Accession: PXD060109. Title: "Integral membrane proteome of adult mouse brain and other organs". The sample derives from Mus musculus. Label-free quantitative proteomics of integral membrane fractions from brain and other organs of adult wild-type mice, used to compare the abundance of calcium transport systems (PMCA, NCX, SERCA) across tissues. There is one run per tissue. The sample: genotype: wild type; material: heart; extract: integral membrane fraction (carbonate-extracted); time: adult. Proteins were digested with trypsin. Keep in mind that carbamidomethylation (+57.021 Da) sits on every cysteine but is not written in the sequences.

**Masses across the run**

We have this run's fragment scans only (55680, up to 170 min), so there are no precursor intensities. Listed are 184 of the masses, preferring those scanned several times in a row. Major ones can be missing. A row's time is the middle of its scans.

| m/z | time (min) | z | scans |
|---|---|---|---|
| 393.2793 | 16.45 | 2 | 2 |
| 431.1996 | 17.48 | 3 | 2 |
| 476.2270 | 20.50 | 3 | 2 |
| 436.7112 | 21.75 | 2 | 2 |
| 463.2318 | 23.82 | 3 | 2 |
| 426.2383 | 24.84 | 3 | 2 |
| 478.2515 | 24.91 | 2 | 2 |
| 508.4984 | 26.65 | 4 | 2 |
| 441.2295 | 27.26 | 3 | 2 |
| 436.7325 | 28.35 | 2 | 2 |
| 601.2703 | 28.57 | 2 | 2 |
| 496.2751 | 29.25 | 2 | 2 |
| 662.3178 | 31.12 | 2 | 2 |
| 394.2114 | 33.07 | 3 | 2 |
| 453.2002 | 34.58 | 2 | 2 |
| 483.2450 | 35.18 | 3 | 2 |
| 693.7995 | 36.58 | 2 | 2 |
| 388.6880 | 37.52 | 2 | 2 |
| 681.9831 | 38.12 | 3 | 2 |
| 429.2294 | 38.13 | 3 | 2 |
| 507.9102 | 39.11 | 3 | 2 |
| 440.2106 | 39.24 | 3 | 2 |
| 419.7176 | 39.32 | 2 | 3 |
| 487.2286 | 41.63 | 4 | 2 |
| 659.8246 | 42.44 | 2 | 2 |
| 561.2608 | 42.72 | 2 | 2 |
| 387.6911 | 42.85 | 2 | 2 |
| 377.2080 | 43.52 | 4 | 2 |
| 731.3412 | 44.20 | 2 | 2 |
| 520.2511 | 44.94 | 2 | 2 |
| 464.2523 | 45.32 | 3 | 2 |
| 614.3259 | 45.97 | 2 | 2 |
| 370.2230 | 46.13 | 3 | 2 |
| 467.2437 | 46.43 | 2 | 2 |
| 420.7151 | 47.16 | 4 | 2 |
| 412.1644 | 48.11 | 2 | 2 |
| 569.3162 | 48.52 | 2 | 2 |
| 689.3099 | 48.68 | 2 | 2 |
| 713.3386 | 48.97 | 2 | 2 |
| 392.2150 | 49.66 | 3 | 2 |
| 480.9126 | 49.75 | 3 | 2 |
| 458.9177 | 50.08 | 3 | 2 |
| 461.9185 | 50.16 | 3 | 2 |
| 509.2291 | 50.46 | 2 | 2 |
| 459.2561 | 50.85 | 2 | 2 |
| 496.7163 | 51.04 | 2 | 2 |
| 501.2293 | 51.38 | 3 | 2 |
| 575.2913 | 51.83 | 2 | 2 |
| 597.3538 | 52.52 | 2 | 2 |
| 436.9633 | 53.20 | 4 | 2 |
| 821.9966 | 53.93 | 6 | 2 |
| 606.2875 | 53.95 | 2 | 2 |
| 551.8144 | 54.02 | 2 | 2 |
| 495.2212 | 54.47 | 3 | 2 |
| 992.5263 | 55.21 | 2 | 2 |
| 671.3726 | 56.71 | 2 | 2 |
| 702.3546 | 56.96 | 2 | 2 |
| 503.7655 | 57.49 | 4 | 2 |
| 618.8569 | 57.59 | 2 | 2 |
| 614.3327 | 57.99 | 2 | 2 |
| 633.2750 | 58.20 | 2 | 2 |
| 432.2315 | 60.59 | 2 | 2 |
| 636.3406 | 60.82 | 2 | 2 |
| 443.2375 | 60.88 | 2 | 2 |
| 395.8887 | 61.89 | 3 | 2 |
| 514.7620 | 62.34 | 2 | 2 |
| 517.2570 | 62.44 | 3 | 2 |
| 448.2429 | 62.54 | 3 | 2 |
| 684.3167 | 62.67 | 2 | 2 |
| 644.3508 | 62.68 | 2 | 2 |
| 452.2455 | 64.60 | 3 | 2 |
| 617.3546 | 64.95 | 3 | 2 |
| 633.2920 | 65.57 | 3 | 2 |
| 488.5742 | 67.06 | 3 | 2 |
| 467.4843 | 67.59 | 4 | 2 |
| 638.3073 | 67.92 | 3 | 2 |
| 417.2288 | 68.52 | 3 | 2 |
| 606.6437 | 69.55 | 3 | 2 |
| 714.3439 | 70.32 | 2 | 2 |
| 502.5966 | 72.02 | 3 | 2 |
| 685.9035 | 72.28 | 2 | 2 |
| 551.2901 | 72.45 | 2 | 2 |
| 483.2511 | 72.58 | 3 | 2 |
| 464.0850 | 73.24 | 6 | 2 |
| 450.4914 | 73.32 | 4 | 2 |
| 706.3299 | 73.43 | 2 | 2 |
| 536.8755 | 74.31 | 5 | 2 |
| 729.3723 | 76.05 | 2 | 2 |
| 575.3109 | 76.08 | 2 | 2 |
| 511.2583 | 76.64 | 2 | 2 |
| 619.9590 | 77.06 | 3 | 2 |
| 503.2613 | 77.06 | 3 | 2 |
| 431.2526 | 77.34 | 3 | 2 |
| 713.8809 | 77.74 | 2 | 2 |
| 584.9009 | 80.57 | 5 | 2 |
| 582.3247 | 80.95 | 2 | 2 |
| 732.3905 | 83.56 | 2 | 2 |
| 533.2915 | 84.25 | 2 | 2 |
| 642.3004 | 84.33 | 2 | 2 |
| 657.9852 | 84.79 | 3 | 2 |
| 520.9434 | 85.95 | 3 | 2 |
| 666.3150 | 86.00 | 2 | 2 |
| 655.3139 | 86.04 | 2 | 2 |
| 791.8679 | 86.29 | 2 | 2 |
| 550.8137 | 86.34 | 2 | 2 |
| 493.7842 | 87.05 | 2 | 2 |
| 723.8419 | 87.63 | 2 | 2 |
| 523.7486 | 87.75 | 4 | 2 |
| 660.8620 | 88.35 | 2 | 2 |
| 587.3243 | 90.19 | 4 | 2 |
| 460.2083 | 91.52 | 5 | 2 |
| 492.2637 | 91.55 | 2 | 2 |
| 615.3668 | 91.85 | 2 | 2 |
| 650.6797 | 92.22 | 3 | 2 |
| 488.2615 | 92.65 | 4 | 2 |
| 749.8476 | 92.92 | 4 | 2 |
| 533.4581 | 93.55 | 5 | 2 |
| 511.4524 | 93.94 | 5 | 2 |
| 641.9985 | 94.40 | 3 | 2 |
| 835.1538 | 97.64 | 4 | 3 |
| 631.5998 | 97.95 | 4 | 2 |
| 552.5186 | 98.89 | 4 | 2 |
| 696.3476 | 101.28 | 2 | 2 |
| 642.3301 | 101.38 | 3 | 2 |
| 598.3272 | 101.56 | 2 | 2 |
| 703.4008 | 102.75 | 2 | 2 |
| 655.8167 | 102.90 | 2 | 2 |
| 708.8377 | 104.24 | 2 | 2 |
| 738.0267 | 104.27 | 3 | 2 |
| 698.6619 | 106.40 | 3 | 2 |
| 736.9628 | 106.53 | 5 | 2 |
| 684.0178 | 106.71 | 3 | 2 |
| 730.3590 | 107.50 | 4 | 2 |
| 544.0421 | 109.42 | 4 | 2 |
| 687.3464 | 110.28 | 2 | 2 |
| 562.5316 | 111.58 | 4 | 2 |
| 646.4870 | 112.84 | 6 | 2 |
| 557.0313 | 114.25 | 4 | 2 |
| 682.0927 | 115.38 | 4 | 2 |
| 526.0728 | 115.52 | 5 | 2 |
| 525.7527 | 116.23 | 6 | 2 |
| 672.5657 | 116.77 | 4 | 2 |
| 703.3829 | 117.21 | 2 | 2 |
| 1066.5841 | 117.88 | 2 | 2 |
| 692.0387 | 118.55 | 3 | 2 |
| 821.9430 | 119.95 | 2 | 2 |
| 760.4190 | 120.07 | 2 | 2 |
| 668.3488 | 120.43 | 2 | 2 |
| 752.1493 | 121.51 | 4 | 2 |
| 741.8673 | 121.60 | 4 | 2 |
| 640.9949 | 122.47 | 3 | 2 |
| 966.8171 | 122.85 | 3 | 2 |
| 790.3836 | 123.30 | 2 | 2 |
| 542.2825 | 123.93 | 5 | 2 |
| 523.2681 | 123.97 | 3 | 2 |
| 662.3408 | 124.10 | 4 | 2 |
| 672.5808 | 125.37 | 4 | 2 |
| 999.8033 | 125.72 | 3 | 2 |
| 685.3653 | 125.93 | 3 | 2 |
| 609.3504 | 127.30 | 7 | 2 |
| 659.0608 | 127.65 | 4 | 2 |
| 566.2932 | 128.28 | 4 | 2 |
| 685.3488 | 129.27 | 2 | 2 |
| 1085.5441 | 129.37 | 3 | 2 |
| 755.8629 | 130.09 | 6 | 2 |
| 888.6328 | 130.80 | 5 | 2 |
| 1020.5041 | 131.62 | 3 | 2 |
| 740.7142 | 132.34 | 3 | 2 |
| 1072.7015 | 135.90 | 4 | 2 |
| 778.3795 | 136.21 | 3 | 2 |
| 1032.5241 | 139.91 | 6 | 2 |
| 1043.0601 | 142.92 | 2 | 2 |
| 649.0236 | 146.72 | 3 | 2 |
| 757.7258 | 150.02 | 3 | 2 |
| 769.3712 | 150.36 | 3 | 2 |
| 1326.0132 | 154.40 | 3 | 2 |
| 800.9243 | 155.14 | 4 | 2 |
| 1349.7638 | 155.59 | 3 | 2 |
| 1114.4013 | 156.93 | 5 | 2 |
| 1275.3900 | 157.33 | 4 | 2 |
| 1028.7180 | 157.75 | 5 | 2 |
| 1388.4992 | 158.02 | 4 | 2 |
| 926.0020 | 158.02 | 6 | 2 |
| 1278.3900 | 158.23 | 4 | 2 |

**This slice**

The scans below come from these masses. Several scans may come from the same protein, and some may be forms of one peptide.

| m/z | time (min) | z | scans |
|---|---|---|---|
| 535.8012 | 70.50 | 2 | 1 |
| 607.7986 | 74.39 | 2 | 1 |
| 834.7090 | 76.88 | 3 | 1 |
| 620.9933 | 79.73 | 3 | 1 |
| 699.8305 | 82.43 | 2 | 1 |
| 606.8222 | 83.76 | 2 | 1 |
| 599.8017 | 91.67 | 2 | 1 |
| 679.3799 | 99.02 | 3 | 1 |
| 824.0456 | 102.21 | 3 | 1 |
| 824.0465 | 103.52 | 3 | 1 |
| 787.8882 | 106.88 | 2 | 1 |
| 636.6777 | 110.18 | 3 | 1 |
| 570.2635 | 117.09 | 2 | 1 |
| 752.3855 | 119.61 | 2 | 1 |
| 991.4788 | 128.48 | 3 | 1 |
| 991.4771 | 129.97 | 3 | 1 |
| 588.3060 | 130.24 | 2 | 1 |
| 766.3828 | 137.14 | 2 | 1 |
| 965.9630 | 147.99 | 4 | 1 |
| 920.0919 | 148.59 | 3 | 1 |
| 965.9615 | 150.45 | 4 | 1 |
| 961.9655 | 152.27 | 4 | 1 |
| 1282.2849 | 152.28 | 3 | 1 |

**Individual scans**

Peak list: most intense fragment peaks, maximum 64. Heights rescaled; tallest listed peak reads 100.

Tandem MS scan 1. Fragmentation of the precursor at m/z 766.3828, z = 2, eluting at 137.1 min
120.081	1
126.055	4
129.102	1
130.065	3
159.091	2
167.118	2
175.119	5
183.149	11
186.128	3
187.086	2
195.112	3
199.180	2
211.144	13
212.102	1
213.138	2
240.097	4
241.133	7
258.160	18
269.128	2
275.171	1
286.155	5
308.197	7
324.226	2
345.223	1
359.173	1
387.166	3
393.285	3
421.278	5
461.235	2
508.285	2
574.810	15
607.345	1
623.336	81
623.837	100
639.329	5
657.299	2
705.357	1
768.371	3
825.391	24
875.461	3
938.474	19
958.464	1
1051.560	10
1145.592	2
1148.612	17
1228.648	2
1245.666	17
Best match: (+27.99)-NPFGNVGLLMGEAGK - 0.40
Labelled peaks:
120.081: imm F
129.102: y1-H2O
212.102: a2
240.097: b2
275.171: y3
359.173: a3
387.166: b3
461.235: y5
657.299: b6
705.357: y7
875.461: y9
1145.592: y12

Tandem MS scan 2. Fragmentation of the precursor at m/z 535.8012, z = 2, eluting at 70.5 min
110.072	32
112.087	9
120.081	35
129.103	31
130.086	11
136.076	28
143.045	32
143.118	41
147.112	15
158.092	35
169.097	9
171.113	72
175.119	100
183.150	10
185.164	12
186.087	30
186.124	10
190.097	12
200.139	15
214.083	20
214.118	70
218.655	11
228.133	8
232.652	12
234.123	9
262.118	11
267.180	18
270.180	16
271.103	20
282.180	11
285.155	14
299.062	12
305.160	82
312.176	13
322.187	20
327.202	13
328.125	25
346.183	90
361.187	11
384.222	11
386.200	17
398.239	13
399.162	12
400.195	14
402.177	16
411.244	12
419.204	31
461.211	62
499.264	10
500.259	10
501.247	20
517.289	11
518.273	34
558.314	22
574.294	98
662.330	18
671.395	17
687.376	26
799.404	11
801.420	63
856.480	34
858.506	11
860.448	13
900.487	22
Best match: VAVNILN(+0.98)NGR - 0.95
Labelled peaks:
112.087: imm R-NH3
143.118: a2
158.092: y1-NH3
171.113: b2
175.119: y1
270.180: b3
285.155: internal AVN
327.202: internal VNI
346.183: y3
384.222: b4
398.239: internal AVNI
461.211: y4
574.294: y5
687.376: y6
801.420: y7
900.487: y8

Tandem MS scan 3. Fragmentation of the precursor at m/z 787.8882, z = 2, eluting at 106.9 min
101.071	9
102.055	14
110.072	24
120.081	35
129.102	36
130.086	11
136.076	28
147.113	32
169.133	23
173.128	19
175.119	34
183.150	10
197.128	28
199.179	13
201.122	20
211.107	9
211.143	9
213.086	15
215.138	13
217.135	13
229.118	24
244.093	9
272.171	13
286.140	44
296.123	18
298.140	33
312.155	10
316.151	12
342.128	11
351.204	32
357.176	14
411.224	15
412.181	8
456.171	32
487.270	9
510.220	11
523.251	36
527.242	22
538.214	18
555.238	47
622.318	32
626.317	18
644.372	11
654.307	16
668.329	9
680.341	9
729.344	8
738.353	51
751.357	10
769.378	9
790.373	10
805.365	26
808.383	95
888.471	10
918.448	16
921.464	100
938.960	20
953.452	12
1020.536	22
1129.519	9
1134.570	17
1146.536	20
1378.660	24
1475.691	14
Best match: VPS(+27.99)ENVLGEVGDGFK - 0.90
Labelled peaks:
102.055: imm E
120.081: imm F
129.102: y1-H2O
130.086: y1-NH3
147.113: y1
169.133: a2
197.128: b2
201.122: internal EV-CO
211.107: internal EV-H2O
213.086: internal PS(+27.99)
229.118: internal EV
244.093: internal EN
286.140: internal GEV
312.155: b3
342.128: internal PS(+27.99)E
351.204: y3
456.171: internal PS(+27.99)EN
523.251: y5
527.242: a5
538.214: b5-NH3
555.238: b5
622.318: y6
626.317: a6
654.307: b6
729.344: y14-H2O(2+)
738.353: y14(2+)
751.357: y7
790.373: y8-H2O
808.383: y8
921.464: y9
953.452: b9
1020.536: y10
1134.570: y11
1378.660: y13
1475.691: y14

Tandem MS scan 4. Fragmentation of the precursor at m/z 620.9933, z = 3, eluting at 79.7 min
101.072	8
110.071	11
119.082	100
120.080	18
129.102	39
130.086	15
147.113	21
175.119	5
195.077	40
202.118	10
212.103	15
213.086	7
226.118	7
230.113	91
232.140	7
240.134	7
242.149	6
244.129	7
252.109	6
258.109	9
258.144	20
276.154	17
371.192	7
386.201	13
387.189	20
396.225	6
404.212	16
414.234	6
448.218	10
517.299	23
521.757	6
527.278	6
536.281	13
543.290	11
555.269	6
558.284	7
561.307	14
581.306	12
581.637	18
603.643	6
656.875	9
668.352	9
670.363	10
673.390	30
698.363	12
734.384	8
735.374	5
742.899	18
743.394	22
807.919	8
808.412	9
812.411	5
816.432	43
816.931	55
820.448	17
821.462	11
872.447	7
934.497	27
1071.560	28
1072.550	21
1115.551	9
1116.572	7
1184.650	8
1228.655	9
Best match: TQFGDKIHNFGVIQEK - 0.99
Labelled peaks:
101.072: imm Q
110.071: imm H
120.080: imm F
129.102: y1-H2O
130.086: y1-NH3
147.113: y1
202.118: a2
212.103: b2-H2O
213.086: b2-NH3
230.113: b2
242.149: internal IQ
244.129: internal DK
252.109: internal HN
258.109: internal QE
258.144: y2-H2O
276.154: y2
371.192: internal IQE
386.201: y3-H2O
387.189: y3-NH3
404.212: y3
414.234: internal GDKI
448.218: internal FGDK
517.299: y4
527.278: y9-H2O(2+)
536.281: y9(2+)
656.875: y11(2+)
673.390: y6
734.384: y13-NH3(2+)
742.899: y13(2+)
743.394: y13(2+) M+1
807.919: y14-NH3(2+)
816.432: y14(2+)
816.931: y14(2+) M+1
820.448: y7
934.497: y8
1071.560: y9
1184.650: y10

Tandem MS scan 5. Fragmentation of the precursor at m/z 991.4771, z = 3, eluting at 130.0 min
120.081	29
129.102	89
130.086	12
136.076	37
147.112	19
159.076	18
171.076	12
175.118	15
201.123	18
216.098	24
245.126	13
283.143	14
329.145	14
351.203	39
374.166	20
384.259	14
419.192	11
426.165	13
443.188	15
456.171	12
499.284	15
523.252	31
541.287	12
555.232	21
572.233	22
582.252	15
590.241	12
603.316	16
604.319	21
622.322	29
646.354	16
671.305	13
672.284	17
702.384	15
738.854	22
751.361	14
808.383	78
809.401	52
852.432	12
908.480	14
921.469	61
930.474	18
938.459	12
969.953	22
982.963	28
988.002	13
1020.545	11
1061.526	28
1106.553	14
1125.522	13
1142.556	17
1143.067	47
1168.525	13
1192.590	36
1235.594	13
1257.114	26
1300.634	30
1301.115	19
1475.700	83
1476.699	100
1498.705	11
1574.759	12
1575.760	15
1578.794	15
Relative to scan 3, the neutral mass is about 1397.65 Da heavier. Shared peaks include scan 3's y3, y5, y6, y7, y8, y9, y10 and y14.
Best match: ASNTSEVYFDGVKVPS(+27.99)ENVLGEVGDGFK - 0.85
Labelled peaks:
120.081: imm F
129.102: y1-H2O
130.086: y1-NH3
136.076: imm Y
147.112: y1
159.076: b2
216.098: internal NT
245.126: a3
329.145: internal VGDG
351.203: y3
374.166: b4
384.259: internal GVKV
419.192: internal FDGV
426.165: internal YFD
443.188: b5-H2O
456.171: internal PS(+27.99)EN
523.252: y5
572.233: b6-H2O
590.241: b6
622.322: y6
671.305: b7-H2O
672.284: b7-NH3
751.361: y7
808.383: y8
921.469: y9
1020.545: y10
1142.556: y21(2+)
1475.700: y14
1476.699: y14 M+1
1574.759: y15
1575.760: y15 M+1

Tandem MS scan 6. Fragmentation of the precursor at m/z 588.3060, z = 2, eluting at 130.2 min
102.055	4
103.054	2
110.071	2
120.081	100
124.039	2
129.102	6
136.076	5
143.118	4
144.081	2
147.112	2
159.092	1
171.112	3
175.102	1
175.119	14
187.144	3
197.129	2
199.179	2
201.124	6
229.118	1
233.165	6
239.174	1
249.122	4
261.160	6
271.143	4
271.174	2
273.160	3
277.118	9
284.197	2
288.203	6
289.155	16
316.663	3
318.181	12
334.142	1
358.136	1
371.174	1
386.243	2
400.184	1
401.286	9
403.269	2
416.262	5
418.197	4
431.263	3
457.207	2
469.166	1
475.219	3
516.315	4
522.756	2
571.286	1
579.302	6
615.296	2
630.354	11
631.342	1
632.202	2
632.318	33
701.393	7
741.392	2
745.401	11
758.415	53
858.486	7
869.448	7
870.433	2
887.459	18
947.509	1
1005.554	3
Best match: (+27.99)-IFEGANDILR - 0.75
Labelled peaks:
102.055: imm E
120.081: imm F
175.119: y1
201.124: internal DI-CO
229.118: internal DI
249.122: internal FE-CO
261.160: a2
271.143: b2-H2O
271.174: y2-NH3
277.118: internal FE
288.203: y2
289.155: b2
334.142: internal FEG
358.136: internal GAND
400.184: b3-H2O
401.286: y3
418.197: b3
457.207: b4-H2O
475.219: b4
516.315: y4
579.302: parent-H2O(2+)
630.354: y5
701.393: y6
741.392: y7-NH3
758.415: y7
869.448: y8-H2O
870.433: y8-NH3
887.459: y8

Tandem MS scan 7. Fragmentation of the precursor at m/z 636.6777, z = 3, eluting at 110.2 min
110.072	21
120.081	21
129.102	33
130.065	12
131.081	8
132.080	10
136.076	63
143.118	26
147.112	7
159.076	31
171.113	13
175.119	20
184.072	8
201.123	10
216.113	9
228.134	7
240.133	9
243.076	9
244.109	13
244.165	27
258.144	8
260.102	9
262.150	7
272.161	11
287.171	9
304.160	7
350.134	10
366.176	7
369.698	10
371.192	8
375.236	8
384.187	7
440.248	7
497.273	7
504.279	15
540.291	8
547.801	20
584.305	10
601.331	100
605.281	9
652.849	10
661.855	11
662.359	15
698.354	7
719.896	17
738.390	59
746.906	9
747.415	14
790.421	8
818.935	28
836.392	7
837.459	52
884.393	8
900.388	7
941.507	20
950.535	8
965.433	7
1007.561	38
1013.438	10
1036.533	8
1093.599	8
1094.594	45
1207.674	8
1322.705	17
Best match: TGIGSGLS(+27.99)LSGIVHPELSR - 0.90
Labelled peaks:
110.072: imm H
131.081: a2
143.118: internal GI-CO
159.076: b2
171.113: internal GI
175.119: y1
201.123: internal LS
228.134: internal GIG
240.133: internal IGS-H2O
244.165: a3
258.144: internal IGS
262.150: y2
272.161: b3
369.698: y6(2+)
375.236: y3
504.279: y4
547.801: y10(2+)
584.305: y5-NH3
601.331: y5
652.849: y12-H2O(2+)
661.855: y12(2+)
662.359: y12(2+) M+1
738.390: y6
746.906: y14(2+)
790.421: y15(2+)
818.935: y16(2+)
837.459: y7
950.535: y8
1007.561: y9
1094.594: y10
1207.674: y11
1322.705: y12

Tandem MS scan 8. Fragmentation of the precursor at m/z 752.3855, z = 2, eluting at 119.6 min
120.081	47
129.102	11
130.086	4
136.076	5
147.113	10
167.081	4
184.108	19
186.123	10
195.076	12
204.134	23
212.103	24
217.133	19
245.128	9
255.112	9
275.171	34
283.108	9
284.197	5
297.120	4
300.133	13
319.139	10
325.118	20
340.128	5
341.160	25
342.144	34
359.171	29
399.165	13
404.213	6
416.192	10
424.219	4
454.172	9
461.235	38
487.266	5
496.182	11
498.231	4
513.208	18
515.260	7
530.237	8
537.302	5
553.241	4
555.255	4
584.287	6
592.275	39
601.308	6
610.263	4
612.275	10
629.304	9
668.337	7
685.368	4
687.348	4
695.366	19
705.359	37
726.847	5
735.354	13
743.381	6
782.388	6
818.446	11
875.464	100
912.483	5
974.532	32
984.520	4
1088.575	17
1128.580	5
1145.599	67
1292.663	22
Best match: NPFGNVGLLMGEAGK - 0.99
Labelled peaks:
120.081: imm F
129.102: y1-H2O
130.086: y1-NH3
147.113: y1
184.108: a2
186.123: y2-H2O
195.076: b2-NH3
204.134: y2
212.103: b2
217.133: internal PF-CO
245.128: internal PF
275.171: y3
284.197: internal GLL
319.139: internal FGN
341.160: b3-H2O
342.144: b3-NH3
359.171: b3
399.165: b4-NH3
404.213: y4
416.192: b4
461.235: y5
513.208: b5-NH3
515.260: internal PFGNV
530.237: b5
592.275: y6
601.308: a6
612.275: b6-NH3
629.304: b6
687.348: y7-H2O
695.366: y14(2+)
705.359: y7
743.381: parent-H2O(2+)
782.388: b8-NH3
818.446: y8
875.464: y9
974.532: y10
1088.575: y11
1128.580: y12-NH3
1145.599: y12
1292.663: y13

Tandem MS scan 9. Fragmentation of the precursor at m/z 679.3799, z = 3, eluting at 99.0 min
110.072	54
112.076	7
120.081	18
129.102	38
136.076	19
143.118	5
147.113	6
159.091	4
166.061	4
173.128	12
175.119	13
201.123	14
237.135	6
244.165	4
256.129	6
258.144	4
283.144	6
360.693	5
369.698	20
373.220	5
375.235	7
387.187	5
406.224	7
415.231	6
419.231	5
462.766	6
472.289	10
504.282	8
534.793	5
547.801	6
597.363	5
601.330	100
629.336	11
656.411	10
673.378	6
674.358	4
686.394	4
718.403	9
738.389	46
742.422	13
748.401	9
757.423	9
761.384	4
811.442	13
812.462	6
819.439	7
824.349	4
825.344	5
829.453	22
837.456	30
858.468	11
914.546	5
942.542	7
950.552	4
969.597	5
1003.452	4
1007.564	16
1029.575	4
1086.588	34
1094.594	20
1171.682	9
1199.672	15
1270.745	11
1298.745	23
Compared with scan 7, the neutral mass is about 128.11 Da heavier. Recurring here: scan 7's y4, y5, y6, y6(2+), y7, y9, y10 and y10(2+).
Best match: RTGIGSGLSLSGIVHPELSR - 0.99
Labelled peaks:
110.072: imm H
173.128: internal LS-CO
175.119: y1
201.123: internal LS
237.135: internal VH
258.144: internal IGS
360.693: y6-H2O(2+)
369.698: y6(2+)
375.235: y3
406.224: b9-H2O(2+)
415.231: b9(2+)
419.231: y7(2+)
462.766: b10-H2O(2+)
504.282: y4
534.793: b12-H2O(2+)
547.801: y10(2+)
601.330: y5
629.336: b7
673.378: parent-H2O(3+)
718.403: b15(2+)
738.389: y6
742.422: b8
811.442: b9-H2O
819.439: y7-H2O
829.453: b9
837.456: y7
914.546: a10
942.542: b10
1007.564: y9
1029.575: b11
1086.588: b12
1094.594: y10
1171.682: a13
1199.672: b13
1270.745: a14
1298.745: b14

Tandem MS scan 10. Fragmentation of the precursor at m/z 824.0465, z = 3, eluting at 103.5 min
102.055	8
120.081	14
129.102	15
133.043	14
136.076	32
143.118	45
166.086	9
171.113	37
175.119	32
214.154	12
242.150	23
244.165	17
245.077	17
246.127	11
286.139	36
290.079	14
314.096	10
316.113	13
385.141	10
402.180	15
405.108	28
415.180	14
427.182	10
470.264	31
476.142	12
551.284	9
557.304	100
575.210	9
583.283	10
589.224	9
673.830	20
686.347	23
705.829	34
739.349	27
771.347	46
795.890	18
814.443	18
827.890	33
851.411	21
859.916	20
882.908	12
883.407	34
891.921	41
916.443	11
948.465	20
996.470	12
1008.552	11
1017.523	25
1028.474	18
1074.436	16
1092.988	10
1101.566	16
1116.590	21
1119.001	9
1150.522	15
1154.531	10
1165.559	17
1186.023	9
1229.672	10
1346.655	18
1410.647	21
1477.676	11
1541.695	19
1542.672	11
Best match: VADECIQIMGGMGFM(+15.99)KEPGVER - 0.99
Labelled peaks:
102.055: imm E
120.081: imm F
133.043: imm C(cam)
143.118: a2
171.113: b2
175.119: y1
214.154: internal IQ-CO
242.150: internal IQ
245.077: internal DE
286.139: b3
290.079: internal EC
316.113: internal ADE
402.180: internal CIQ
405.108: internal DEC
415.180: b4
476.142: internal ADEC
551.284: y10-CH4SO(2+)
557.304: y5
575.210: b5
583.283: y10(2+)
673.830: y13-CH4SO(2+)
686.347: y6
705.829: y13(2+)
739.349: y14-CH4SO(2+)
771.347: y14(2+)
795.890: y15-CH4SO(2+)
814.443: y7
827.890: y15(2+)
859.916: y16-CH4SO(2+)
882.908: y16-H2O(2+)
883.407: y16-NH3(2+)
891.921: y16(2+)
948.465: y17(2+)
1028.474: y18(2+)
1092.988: y19(2+)
1101.566: y10-CH4SO
1150.522: y20(2+)
1165.559: y10
1186.023: y21(2+)
1346.655: y13-CH4SO
1410.647: y13
1541.695: y14

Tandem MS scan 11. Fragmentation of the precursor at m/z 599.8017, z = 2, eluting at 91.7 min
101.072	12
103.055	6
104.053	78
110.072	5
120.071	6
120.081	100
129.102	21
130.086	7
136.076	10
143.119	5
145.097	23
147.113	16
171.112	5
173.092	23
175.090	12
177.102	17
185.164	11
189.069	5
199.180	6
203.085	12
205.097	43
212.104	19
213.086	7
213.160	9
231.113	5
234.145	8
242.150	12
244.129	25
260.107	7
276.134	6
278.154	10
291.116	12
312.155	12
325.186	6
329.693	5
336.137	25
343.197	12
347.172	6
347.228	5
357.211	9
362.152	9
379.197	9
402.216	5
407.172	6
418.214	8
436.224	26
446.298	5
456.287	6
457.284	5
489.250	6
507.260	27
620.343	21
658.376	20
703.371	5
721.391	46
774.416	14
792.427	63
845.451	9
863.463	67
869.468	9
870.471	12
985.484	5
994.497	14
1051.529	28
Best match: FGMAATLAGTMK - 0.99
Labelled peaks:
104.053: imm M
120.081: imm F
129.102: y1-H2O
130.086: y1-NH3
145.097: internal AT-CO
147.113: y1
173.092: internal AT
175.090: internal MA-CO
177.102: a2
189.069: internal GM
203.085: internal MA
205.097: b2
242.150: internal LAG
244.129: internal AAT
260.107: internal GMA
278.154: y2
336.137: b3
343.197: internal TLAG
357.211: internal AATL
379.197: y3
407.172: b4
418.214: y4-H2O
436.224: y4
489.250: y5-H2O
507.260: y5
620.343: y6
703.371: y7-H2O
721.391: y7
774.416: y8-H2O
792.427: y8
845.451: y9-H2O
863.463: y9
994.497: y10
1051.529: y11

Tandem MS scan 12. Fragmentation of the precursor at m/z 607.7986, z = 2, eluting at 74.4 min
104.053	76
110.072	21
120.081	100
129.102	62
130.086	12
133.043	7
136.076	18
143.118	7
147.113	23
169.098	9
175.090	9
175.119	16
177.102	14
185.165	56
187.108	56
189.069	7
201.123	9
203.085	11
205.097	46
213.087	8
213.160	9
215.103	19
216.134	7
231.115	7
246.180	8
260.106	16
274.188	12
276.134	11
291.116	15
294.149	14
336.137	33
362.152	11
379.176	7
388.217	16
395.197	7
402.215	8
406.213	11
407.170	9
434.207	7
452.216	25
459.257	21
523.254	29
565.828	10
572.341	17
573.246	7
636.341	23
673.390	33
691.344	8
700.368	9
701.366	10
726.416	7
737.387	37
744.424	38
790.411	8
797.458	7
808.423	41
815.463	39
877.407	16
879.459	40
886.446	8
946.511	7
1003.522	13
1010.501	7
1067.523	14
Compared with scan 11, this peptide measures about 15.99 Da heavier. Shared peaks include that scan's b2, b3, b4 and y1. Moved by the same mass: that scan's y2 to 294.149, y3 to 395.197, y4 to 452.216, y5 to 523.254, y6 to 636.341.
Best match: FGMAATLAGTM(+15.99)K - 0.99
Labelled peaks:
104.053: imm M
120.081: imm F
129.102: y1-H2O
130.086: y1-NH3
147.113: y1
175.090: internal MA-CO
177.102: a2
189.069: internal GM
203.085: internal MA
205.097: b2
260.106: internal GMA
294.149: y2
336.137: b3
388.217: y4-CH4SO
395.197: y3
407.170: b4
434.207: y4-H2O
452.216: y4
459.257: y5-CH4SO
523.254: y5
572.341: y6-CH4SO
636.341: y6
673.390: y7-CH4SO
737.387: y7
744.424: y8-CH4SO
790.411: y8-H2O
808.423: y8
815.463: y9-CH4SO
879.459: y9
1003.522: y11-CH4SO
1010.501: y10
1067.523: y11

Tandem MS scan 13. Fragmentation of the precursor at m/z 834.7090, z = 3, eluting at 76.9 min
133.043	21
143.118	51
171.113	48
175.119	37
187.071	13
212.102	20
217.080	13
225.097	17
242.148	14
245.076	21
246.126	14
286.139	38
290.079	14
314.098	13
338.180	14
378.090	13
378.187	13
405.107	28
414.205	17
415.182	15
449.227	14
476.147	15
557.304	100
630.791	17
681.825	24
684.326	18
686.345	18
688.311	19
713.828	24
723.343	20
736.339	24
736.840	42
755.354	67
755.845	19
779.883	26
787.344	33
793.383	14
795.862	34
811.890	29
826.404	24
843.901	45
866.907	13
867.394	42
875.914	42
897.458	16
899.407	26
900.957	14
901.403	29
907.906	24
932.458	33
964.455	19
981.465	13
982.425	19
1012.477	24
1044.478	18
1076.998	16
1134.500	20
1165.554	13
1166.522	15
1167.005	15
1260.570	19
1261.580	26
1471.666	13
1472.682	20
Best match: VADECIQIM(+15.99)GGMGFM(+31.99)KEPGVER - 0.35; VADECIQIM(+15.99)GGM(+31.99)GFMKEPGVER - 0.30; VADECIQIMGGM(+31.99)GFM(+15.99)KEPGVER - 0.25
The fragments leave the site open.
Labelled peaks, assuming the first:
133.043: imm C(cam)
143.118: a2
171.113: b2
175.119: y1
286.139: b3
405.107: internal DEC
415.182: b4
476.147: internal ADEC
557.304: y5
686.345: y6
713.828: y13(2+)
787.344: y14(2+)
875.914: y16-CH4SO(2+)
899.407: y16-NH3(2+)
907.906: y16(2+)
932.458: y17-CH4SO(2+)
964.455: y17(2+)
1012.477: y18-CH4SO(2+)
1044.478: y18(2+)

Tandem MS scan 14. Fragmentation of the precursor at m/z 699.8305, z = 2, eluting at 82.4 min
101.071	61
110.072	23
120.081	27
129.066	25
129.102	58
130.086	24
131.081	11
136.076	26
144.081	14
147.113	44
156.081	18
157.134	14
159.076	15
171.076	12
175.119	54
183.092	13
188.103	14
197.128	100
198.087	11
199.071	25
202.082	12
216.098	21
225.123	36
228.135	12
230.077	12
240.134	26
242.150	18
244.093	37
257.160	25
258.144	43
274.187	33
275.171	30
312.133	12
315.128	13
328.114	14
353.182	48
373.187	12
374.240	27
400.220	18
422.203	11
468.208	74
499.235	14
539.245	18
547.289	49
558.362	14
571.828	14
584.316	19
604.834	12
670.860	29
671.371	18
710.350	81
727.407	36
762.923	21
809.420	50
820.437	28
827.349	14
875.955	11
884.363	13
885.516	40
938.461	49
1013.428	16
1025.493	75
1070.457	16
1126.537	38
Best match: ASNTSEVYFD(-18.01)GVK - 0.85
Labelled peaks:
120.081: imm F
129.102: y1-H2O
130.086: y1-NH3
131.081: a2
136.076: imm Y
147.113: y1
159.076: b2
400.220: y4
547.289: y5
710.350: y6
809.420: y7
938.461: y8
1025.493: y9
1126.537: y10

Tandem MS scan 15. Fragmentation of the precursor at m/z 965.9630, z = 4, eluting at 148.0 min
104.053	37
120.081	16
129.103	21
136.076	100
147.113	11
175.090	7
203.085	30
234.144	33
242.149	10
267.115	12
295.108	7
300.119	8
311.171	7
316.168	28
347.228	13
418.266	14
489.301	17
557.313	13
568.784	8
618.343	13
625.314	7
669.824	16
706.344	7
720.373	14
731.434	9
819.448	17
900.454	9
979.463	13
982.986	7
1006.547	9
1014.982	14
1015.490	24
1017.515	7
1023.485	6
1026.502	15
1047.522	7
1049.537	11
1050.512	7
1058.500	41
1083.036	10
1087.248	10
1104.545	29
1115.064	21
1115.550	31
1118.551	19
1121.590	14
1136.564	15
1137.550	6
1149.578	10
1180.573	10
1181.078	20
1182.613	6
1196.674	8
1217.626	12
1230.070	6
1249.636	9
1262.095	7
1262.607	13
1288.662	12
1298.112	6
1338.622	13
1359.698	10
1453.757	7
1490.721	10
Best match: MAILQYVTESMAYMLSANM(+15.99)DQGFKDFQIEAAISK - 0.98
Labelled peaks:
104.053: imm M
120.081: imm F
129.103: y1-H2O
136.076: imm Y
147.113: y1
175.090: a2
203.085: b2
234.144: y2
242.149: internal LQ
267.115: internal YM-CO
295.108: internal YM
316.168: b3
347.228: y3
418.266: y4
489.301: y5
557.313: b5
618.343: y6
720.373: b6
731.434: y7
819.448: b7
979.463: y17(2+)
982.986: y18-CH4SO(2+)
1006.547: y9
1014.982: y18(2+)
1015.490: y18(2+) M+1
1026.502: y19-CH4SO(2+)
1049.537: b9
1058.500: y19(2+)
1104.545: y10-NH3
1115.064: y20(2+)
1118.551: b10-H2O
1121.590: y10
1136.564: b10
1180.573: y21(2+)
1181.078: y21(2+) M+1
1262.095: y22(2+)
1262.607: y22(2+) M+1
1338.622: b12
1453.757: y13

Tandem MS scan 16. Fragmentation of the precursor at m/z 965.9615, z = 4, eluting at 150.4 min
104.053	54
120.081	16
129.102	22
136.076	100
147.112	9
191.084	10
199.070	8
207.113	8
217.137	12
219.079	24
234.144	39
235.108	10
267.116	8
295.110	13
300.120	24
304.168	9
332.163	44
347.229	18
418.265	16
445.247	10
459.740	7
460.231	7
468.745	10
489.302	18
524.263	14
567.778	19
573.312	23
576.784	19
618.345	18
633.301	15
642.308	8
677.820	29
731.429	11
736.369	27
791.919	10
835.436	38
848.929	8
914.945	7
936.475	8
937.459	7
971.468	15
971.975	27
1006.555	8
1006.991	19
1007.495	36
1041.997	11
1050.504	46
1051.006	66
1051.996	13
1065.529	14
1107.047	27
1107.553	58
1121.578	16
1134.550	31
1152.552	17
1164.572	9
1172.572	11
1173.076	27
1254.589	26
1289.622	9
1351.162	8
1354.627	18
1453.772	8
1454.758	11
Same precursor as scan 15, but 2 min later. A modification may sit on another residue here, which would move the fragments between the two sites. The peaks in common include scan 15's y3, y4, y5, y6, y7, y9, y10 and y13.
Best match: M(+15.99)AILQYVTESMAYMLSANMDQGFKDFQIEAAISK - 0.99
Labelled peaks:
104.053: imm M
120.081: imm F
129.102: y1-H2O
136.076: imm Y
147.112: y1
191.084: a2
207.113: internal AY-CO
219.079: b2
234.144: y2
235.108: internal AY
267.116: internal YM-CO
295.110: internal YM
304.168: a3
332.163: b3
347.229: y3
418.265: y4
445.247: b4
489.302: y5
618.345: y6
731.429: y7
736.369: b6
835.436: b7
848.929: y15(2+)
971.468: y17(2+)
971.975: y17(2+) M+1
1006.555: y9
1006.991: y18(2+)
1007.495: y18(2+) M+1
1041.997: y19-NH3(2+)
1050.504: y19(2+)
1051.006: y19(2+) M+1
1065.529: b9
1107.047: y20(2+)
1107.553: y20(2+) M+1
1121.578: y10
1134.550: b10-H2O
1152.552: b10
1172.572: y21(2+)
1173.076: y21(2+) M+1
1289.622: y23(2+)
1354.627: b12
1453.772: y13

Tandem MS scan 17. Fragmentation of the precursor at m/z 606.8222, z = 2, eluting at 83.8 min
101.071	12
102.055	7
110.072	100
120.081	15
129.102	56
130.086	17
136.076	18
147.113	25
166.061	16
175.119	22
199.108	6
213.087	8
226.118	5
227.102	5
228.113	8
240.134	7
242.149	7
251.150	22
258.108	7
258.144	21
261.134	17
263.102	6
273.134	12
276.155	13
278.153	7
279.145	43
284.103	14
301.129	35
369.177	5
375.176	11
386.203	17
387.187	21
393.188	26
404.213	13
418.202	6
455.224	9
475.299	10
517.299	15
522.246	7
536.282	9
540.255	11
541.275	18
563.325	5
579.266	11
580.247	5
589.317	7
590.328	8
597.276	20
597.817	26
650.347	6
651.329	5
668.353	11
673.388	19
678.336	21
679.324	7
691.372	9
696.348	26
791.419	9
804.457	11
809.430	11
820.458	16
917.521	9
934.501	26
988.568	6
Against scan 4, the neutral mass is about 648.33 Da lighter. Shared peaks include that scan's y1, y2, y3, y4, y6, y7, y8 and y9(2+).
Best match: (+27.99)-IHNFGVIQEK - 0.90
Labelled peaks:
101.071: imm Q
102.055: imm E
110.072: imm H
120.081: imm F
129.102: y1-H2O
130.086: y1-NH3
147.113: y1
242.149: internal IQ
251.150: a2
258.108: internal QE
258.144: y2-H2O
261.134: b2-H2O
276.155: y2
279.145: b2
375.176: b3-H2O
386.203: y3-H2O
387.187: y3-NH3
393.188: b3
404.213: y3
517.299: y4
522.246: b4-H2O
536.282: y9(2+)
540.255: b4
579.266: b5-H2O
580.247: b5-NH3
597.276: b5
597.817: parent-H2O(2+)
668.353: a6
673.388: y6
678.336: b6-H2O
679.324: b6-NH3
696.348: b6
791.419: b7-H2O
809.430: b7
820.458: y7
934.501: y8

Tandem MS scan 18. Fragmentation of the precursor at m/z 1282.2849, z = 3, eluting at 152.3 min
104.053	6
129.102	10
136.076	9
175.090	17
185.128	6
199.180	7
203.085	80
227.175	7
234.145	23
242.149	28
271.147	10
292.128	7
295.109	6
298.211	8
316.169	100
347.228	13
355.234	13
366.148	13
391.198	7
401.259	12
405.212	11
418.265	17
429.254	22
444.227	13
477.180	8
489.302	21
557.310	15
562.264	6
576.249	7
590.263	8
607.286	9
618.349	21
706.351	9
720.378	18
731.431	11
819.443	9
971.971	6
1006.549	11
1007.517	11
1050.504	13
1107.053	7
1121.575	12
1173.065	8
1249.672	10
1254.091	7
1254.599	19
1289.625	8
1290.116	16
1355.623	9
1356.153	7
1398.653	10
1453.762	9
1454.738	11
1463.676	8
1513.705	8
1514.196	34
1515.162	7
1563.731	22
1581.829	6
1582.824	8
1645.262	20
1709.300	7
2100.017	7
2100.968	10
Against scan 16, the neutral mass is about 15.98 Da lighter. Shared peaks include that scan's y6, y7, y9, y10, y13, y19(2+), y20(2+) and y23(2+). Moved by the same mass: that scan's b4 to 429.254, b6 to 720.378, b7 to 819.443.
Best match: MAILQYVTESMAYMLSANMDQGFKDFQIEAAISK - 0.99
Labelled peaks:
104.053: imm M
129.102: y1-H2O
136.076: imm Y
175.090: a2
185.128: internal AI
199.180: internal IL-CO
203.085: b2
227.175: internal IL
234.145: y2
242.149: internal LQ
292.128: internal QY
295.109: internal YM
298.211: internal AIL
316.169: b3
347.228: y3
355.234: internal ILQ
366.148: internal MAY
391.198: internal QYV
401.259: a4
405.212: internal LQY
418.265: y4
429.254: b4
489.302: y5
557.310: b5
618.349: y6
720.378: b6
731.431: y7
819.443: b7
1006.549: y9
1050.504: y19(2+)
1107.053: y20(2+)
1121.575: y10
1249.672: y11
1254.091: y22(2+)
1254.599: y22(2+) M+1
1289.625: y23(2+)
1290.116: y23(2+) M+1
1398.653: y25(2+)
1453.762: y13
1513.705: y27(2+)
1581.829: y14
1582.824: y14 M+1
2100.017: y19

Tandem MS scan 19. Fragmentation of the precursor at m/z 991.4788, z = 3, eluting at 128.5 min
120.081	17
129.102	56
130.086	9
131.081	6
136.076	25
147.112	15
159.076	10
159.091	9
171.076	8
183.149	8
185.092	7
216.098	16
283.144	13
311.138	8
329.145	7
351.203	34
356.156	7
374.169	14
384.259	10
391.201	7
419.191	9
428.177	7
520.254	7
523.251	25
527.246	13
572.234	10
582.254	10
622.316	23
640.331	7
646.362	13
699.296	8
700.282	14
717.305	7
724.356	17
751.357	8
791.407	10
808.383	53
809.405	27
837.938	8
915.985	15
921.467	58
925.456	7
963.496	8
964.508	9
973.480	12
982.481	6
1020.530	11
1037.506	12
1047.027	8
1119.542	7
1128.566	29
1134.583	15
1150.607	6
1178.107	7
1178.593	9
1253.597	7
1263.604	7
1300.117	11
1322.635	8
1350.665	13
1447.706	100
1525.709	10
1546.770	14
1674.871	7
The same precursor as scan 5. A modification may sit on another residue here, which would move the fragments between the two sites. Shared peaks include scan 5's y1, y3, y5, y6, y7, y8, y9 and y10.
Best match: ASNTS(+27.99)EVYFDGVKVPSENVLGEVGDGFK - 0.85
Labelled peaks:
120.081: imm F
129.102: y1-H2O
130.086: y1-NH3
131.081: a2
136.076: imm Y
147.112: y1
159.076: b2
185.092: internal PS
216.098: internal NT
283.144: internal YF-CO
311.138: internal YF
329.145: internal VGDG
351.203: y3
356.156: b4-H2O
374.169: b4
384.259: internal GVKV
419.191: internal FDGV
428.177: internal PSEN
523.251: y5
527.246: internal PSENV
622.316: y6
640.331: internal PSENVL
699.296: b7-H2O
700.282: b7-NH3
717.305: b7
724.356: y14(2+)
751.357: y7
808.383: y8
837.938: y16(2+)
915.985: y18(2+)
921.467: y9
964.508: y19-H2O(2+)
973.480: y19(2+)
1020.530: y10
1047.027: y20(2+)
1119.542: y21-H2O(2+)
1128.566: y21(2+)
1134.583: y11
1178.107: y22(2+)
1263.604: y12
1300.117: y24(2+)
1350.665: y13
1447.706: y14
1525.709: b14
1546.770: y15
1674.871: y16

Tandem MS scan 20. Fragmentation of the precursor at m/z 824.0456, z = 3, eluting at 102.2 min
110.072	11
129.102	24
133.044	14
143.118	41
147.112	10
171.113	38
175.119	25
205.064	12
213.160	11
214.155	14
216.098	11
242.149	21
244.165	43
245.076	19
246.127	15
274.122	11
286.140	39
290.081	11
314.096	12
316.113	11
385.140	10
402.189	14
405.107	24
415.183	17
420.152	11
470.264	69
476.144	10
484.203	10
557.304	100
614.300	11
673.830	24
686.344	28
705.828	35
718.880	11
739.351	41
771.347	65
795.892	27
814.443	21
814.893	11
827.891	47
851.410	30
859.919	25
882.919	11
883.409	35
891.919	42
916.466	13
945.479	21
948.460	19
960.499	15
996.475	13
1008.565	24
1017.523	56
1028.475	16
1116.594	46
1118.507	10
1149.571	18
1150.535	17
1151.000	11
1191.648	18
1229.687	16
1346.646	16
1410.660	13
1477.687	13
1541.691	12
The same precursor as scan 10. A modification may sit on another residue here, which would move the fragments between the two sites. The peaks in common include scan 10's y13, y13(2+), y14, y14(2+), y15(2+), y16(2+), y17(2+) and y18(2+).
Best match: VADECIQIMGGM(+15.99)GFMKEPGVER - 0.99
Labelled peaks:
133.044: imm C(cam)
143.118: a2
171.113: b2
175.119: y1
205.064: internal GM(+15.99)
214.155: internal IQ-CO
242.149: internal IQ
245.076: internal DE
246.127: internal CI-CO
274.122: internal CI
286.140: b3
290.081: internal EC
316.113: internal ADE
405.107: internal DEC
415.183: b4
476.144: internal ADEC
557.304: y5
673.830: y13-CH4SO(2+)
686.344: y6
705.828: y13(2+)
739.351: y14-CH4SO(2+)
771.347: y14(2+)
795.892: y15-CH4SO(2+)
814.443: y7
827.891: y15(2+)
859.919: y16-CH4SO(2+)
882.919: y16-H2O(2+)
883.409: y16-NH3(2+)
891.919: y16(2+)
916.466: y17-CH4SO(2+)
945.479: y8
948.460: y17(2+)
996.475: y18-CH4SO(2+)
1028.475: y18(2+)
1149.571: y10
1346.646: y13-CH4SO
1410.660: y13
1477.687: y14-CH4SO
1541.691: y14

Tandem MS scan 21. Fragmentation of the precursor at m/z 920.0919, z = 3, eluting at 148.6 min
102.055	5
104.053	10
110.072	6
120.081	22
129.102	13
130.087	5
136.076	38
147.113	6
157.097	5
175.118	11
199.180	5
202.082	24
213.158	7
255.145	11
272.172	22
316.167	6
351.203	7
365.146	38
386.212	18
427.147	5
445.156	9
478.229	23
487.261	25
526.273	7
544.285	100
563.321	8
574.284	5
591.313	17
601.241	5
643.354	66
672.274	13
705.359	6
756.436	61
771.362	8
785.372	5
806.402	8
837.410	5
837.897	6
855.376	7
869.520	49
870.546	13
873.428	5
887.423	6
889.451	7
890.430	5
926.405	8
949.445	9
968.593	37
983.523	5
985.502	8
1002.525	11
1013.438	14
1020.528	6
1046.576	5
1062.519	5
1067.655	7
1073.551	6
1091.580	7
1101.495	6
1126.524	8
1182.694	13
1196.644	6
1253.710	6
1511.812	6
Best match: MAILQYVTESMAYMLSANM(+15.99)DQGFK - 0.90
Labelled peaks:
102.055: imm E
104.053: imm M
120.081: imm F
129.102: y1-H2O
130.087: y1-NH3
136.076: imm Y
147.113: y1
316.167: b3
351.203: y3
855.376: y7
926.405: y8
949.445: y9-CH4SO
1013.438: y9
1062.519: y10-CH4SO
1101.495: y19(2+)
1126.524: y10
Probable co-eluting peptide: SNYLLNTTIAGVEEADVVLLVGTNPR (3+, m/z 920.16): y1 175.118, b2 202.082, y2 272.172, b3 365.146, y3 386.212, b4 478.229, y4 487.261, y5 544.285, b5 591.313, y6 643.354, b6 705.359, y7 756.436, b7 806.402, y8 869.520, y9 968.593, y10 1067.655, b10 1091.580, y11 1182.694, y14 1511.812

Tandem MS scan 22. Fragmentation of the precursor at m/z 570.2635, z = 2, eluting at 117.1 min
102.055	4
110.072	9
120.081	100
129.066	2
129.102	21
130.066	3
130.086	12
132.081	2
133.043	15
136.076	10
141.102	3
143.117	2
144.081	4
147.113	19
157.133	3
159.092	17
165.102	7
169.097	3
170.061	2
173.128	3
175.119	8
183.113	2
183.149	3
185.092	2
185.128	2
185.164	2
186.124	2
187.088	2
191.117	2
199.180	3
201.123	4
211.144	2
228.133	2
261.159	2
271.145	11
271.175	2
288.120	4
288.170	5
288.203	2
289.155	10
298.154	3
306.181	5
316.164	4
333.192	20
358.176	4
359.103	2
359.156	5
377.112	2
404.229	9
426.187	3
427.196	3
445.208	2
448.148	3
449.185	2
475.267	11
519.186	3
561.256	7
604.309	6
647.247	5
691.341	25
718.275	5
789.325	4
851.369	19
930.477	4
Best match: (+27.99)-IFCSEAAWK - 0.85
Labelled peaks:
102.055: imm E
120.081: imm F
129.102: y1-H2O
130.086: y1-NH3
133.043: imm C(cam)
147.113: y1
159.092: imm W
261.159: a2
271.145: b2-H2O
288.120: internal SEA
289.155: b2
316.164: y2-NH3
333.192: y2
359.103: internal CSE-H2O
359.156: internal SEAA
377.112: internal CSE
404.229: y3
426.187: y7(2+)
448.148: internal CSEA
449.185: b3
475.267: y4
561.256: parent-H2O(2+)
604.309: y5
647.247: b5-H2O
691.341: y6
789.325: b7-H2O
851.369: y7

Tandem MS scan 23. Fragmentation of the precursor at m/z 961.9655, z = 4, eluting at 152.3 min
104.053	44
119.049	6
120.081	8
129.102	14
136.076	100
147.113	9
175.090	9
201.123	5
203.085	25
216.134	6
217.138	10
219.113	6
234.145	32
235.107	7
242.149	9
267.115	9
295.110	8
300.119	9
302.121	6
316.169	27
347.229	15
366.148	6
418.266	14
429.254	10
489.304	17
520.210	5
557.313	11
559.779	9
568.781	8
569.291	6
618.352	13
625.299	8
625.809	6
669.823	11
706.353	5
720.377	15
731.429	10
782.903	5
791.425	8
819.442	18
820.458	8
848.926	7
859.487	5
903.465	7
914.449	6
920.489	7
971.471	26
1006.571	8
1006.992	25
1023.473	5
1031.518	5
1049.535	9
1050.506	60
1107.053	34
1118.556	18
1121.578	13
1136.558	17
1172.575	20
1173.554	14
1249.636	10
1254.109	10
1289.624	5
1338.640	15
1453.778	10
Same neutral mass as scan 18, at another charge and at about the same time. Recurring here: scan 18's y7, y9, y10, y13, y19(2+), y20(2+), y22(2+) and y23(2+).
Best match: MAILQYVTESMAYMLSANMDQGFKDFQIEAAISK - 0.99
Labelled peaks:
104.053: imm M
120.081: imm F
129.102: y1-H2O
136.076: imm Y
147.113: y1
175.090: a2
201.123: y4-NH3(2+)
203.085: b2
216.134: y2-H2O
234.145: y2
235.107: internal AY
242.149: internal LQ
267.115: internal YM-CO
295.110: internal YM
316.169: b3
347.229: y3
366.148: internal MAY
418.266: y4
429.254: b4
489.304: y5
557.313: b5
618.352: y6
720.377: b6
731.429: y7
782.903: y14-NH3(2+)
791.425: y14(2+)
819.442: b7
848.926: y15(2+)
859.487: y8
903.465: b8-NH3
914.449: y16(2+)
920.489: b8
971.471: y17(2+)
1006.571: y9
1006.992: y18(2+)
1031.518: b9-H2O
1049.535: b9
1050.506: y19(2+)
1107.053: y20(2+)
1118.556: b10-H2O
1121.578: y10
1136.558: b10
1172.575: y21(2+)
1254.109: y22(2+)
1289.624: y23(2+)
1338.640: b12
1453.778: y13

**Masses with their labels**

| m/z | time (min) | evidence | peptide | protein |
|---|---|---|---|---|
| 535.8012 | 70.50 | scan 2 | VAVNILN(+0.98)NGR | Acadvl |
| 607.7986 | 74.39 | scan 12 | FGMAATLAGTM(+15.99)K | Acadvl |
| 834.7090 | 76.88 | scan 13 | VADECIQIM(+15.99)GGMGFM(+31.99)KEPGVER (site uncertain) | Acadvl |
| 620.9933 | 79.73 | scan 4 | TQFGDKIHNFGVIQEK | Acadvl |
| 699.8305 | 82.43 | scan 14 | ASNTSEVYFD(-18.01)GVK | Acadvl |
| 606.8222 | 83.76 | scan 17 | (+27.99)-IHNFGVIQEK | Acadvl |
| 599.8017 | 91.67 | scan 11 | FGMAATLAGTMK | Acadvl |
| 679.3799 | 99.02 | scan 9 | RTGIGSGLSLSGIVHPELSR | Acadvl |
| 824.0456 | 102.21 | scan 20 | VADECIQIMGGM(+15.99)GFMKEPGVER | Acadvl |
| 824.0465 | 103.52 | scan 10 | VADECIQIMGGMGFM(+15.99)KEPGVER | Acadvl |
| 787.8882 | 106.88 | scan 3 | VPS(+27.99)ENVLGEVGDGFK | Acadvl |
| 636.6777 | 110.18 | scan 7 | TGIGSGLS(+27.99)LSGIVHPELSR | Acadvl |
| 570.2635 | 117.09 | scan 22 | (+27.99)-IFCSEAAWK | Acadvl |
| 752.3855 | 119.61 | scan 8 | NPFGNVGLLMGEAGK | Acadvl |
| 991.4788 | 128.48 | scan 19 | ASNTS(+27.99)EVYFDGVKVPSENVLGEVGDGFK | Acadvl |
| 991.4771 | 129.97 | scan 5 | ASNTSEVYFDGVKVPS(+27.99)ENVLGEVGDGFK | Acadvl |
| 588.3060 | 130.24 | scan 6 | (+27.99)-IFEGANDILR (uncertain) | Acadvl, if the peptide is right |
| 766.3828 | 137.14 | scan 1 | (+27.99)-NPFGNVGLLMGEAGK (only a guess) | Acadvl, if the peptide is right |
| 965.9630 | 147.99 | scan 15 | MAILQYVTESMAYMLSANM(+15.99)DQGFKDFQIEAAISK | Acadvl |
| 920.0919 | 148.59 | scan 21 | MAILQYVTESMAYMLSANM(+15.99)DQGFK | Acadvl |
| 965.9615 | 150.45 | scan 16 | M(+15.99)AILQYVTESMAYMLSANMDQGFKDFQIEAAISK | Acadvl |
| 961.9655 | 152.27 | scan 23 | MAILQYVTESMAYMLSANMDQGFKDFQIEAAISK | Acadvl |
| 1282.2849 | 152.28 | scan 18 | MAILQYVTESMAYMLSANMDQGFKDFQIEAAISK | Acadvl |

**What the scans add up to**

- Scans 2, 3, 4, 5, 7, 8, 9, 10, 11, 12, 13, 14, 15, 16, 17, 18, 19, 20, 21, 22 and 23: 14 peptides of Very long-chain specific acyl-CoA dehydrogenase, mitochondrial (Acadvl, P50544). These scans cover residues 305-354, 368-383, 387-451, 494-508 and 513-532 of its 656 residues. Scans 1 and 6 may belong here too.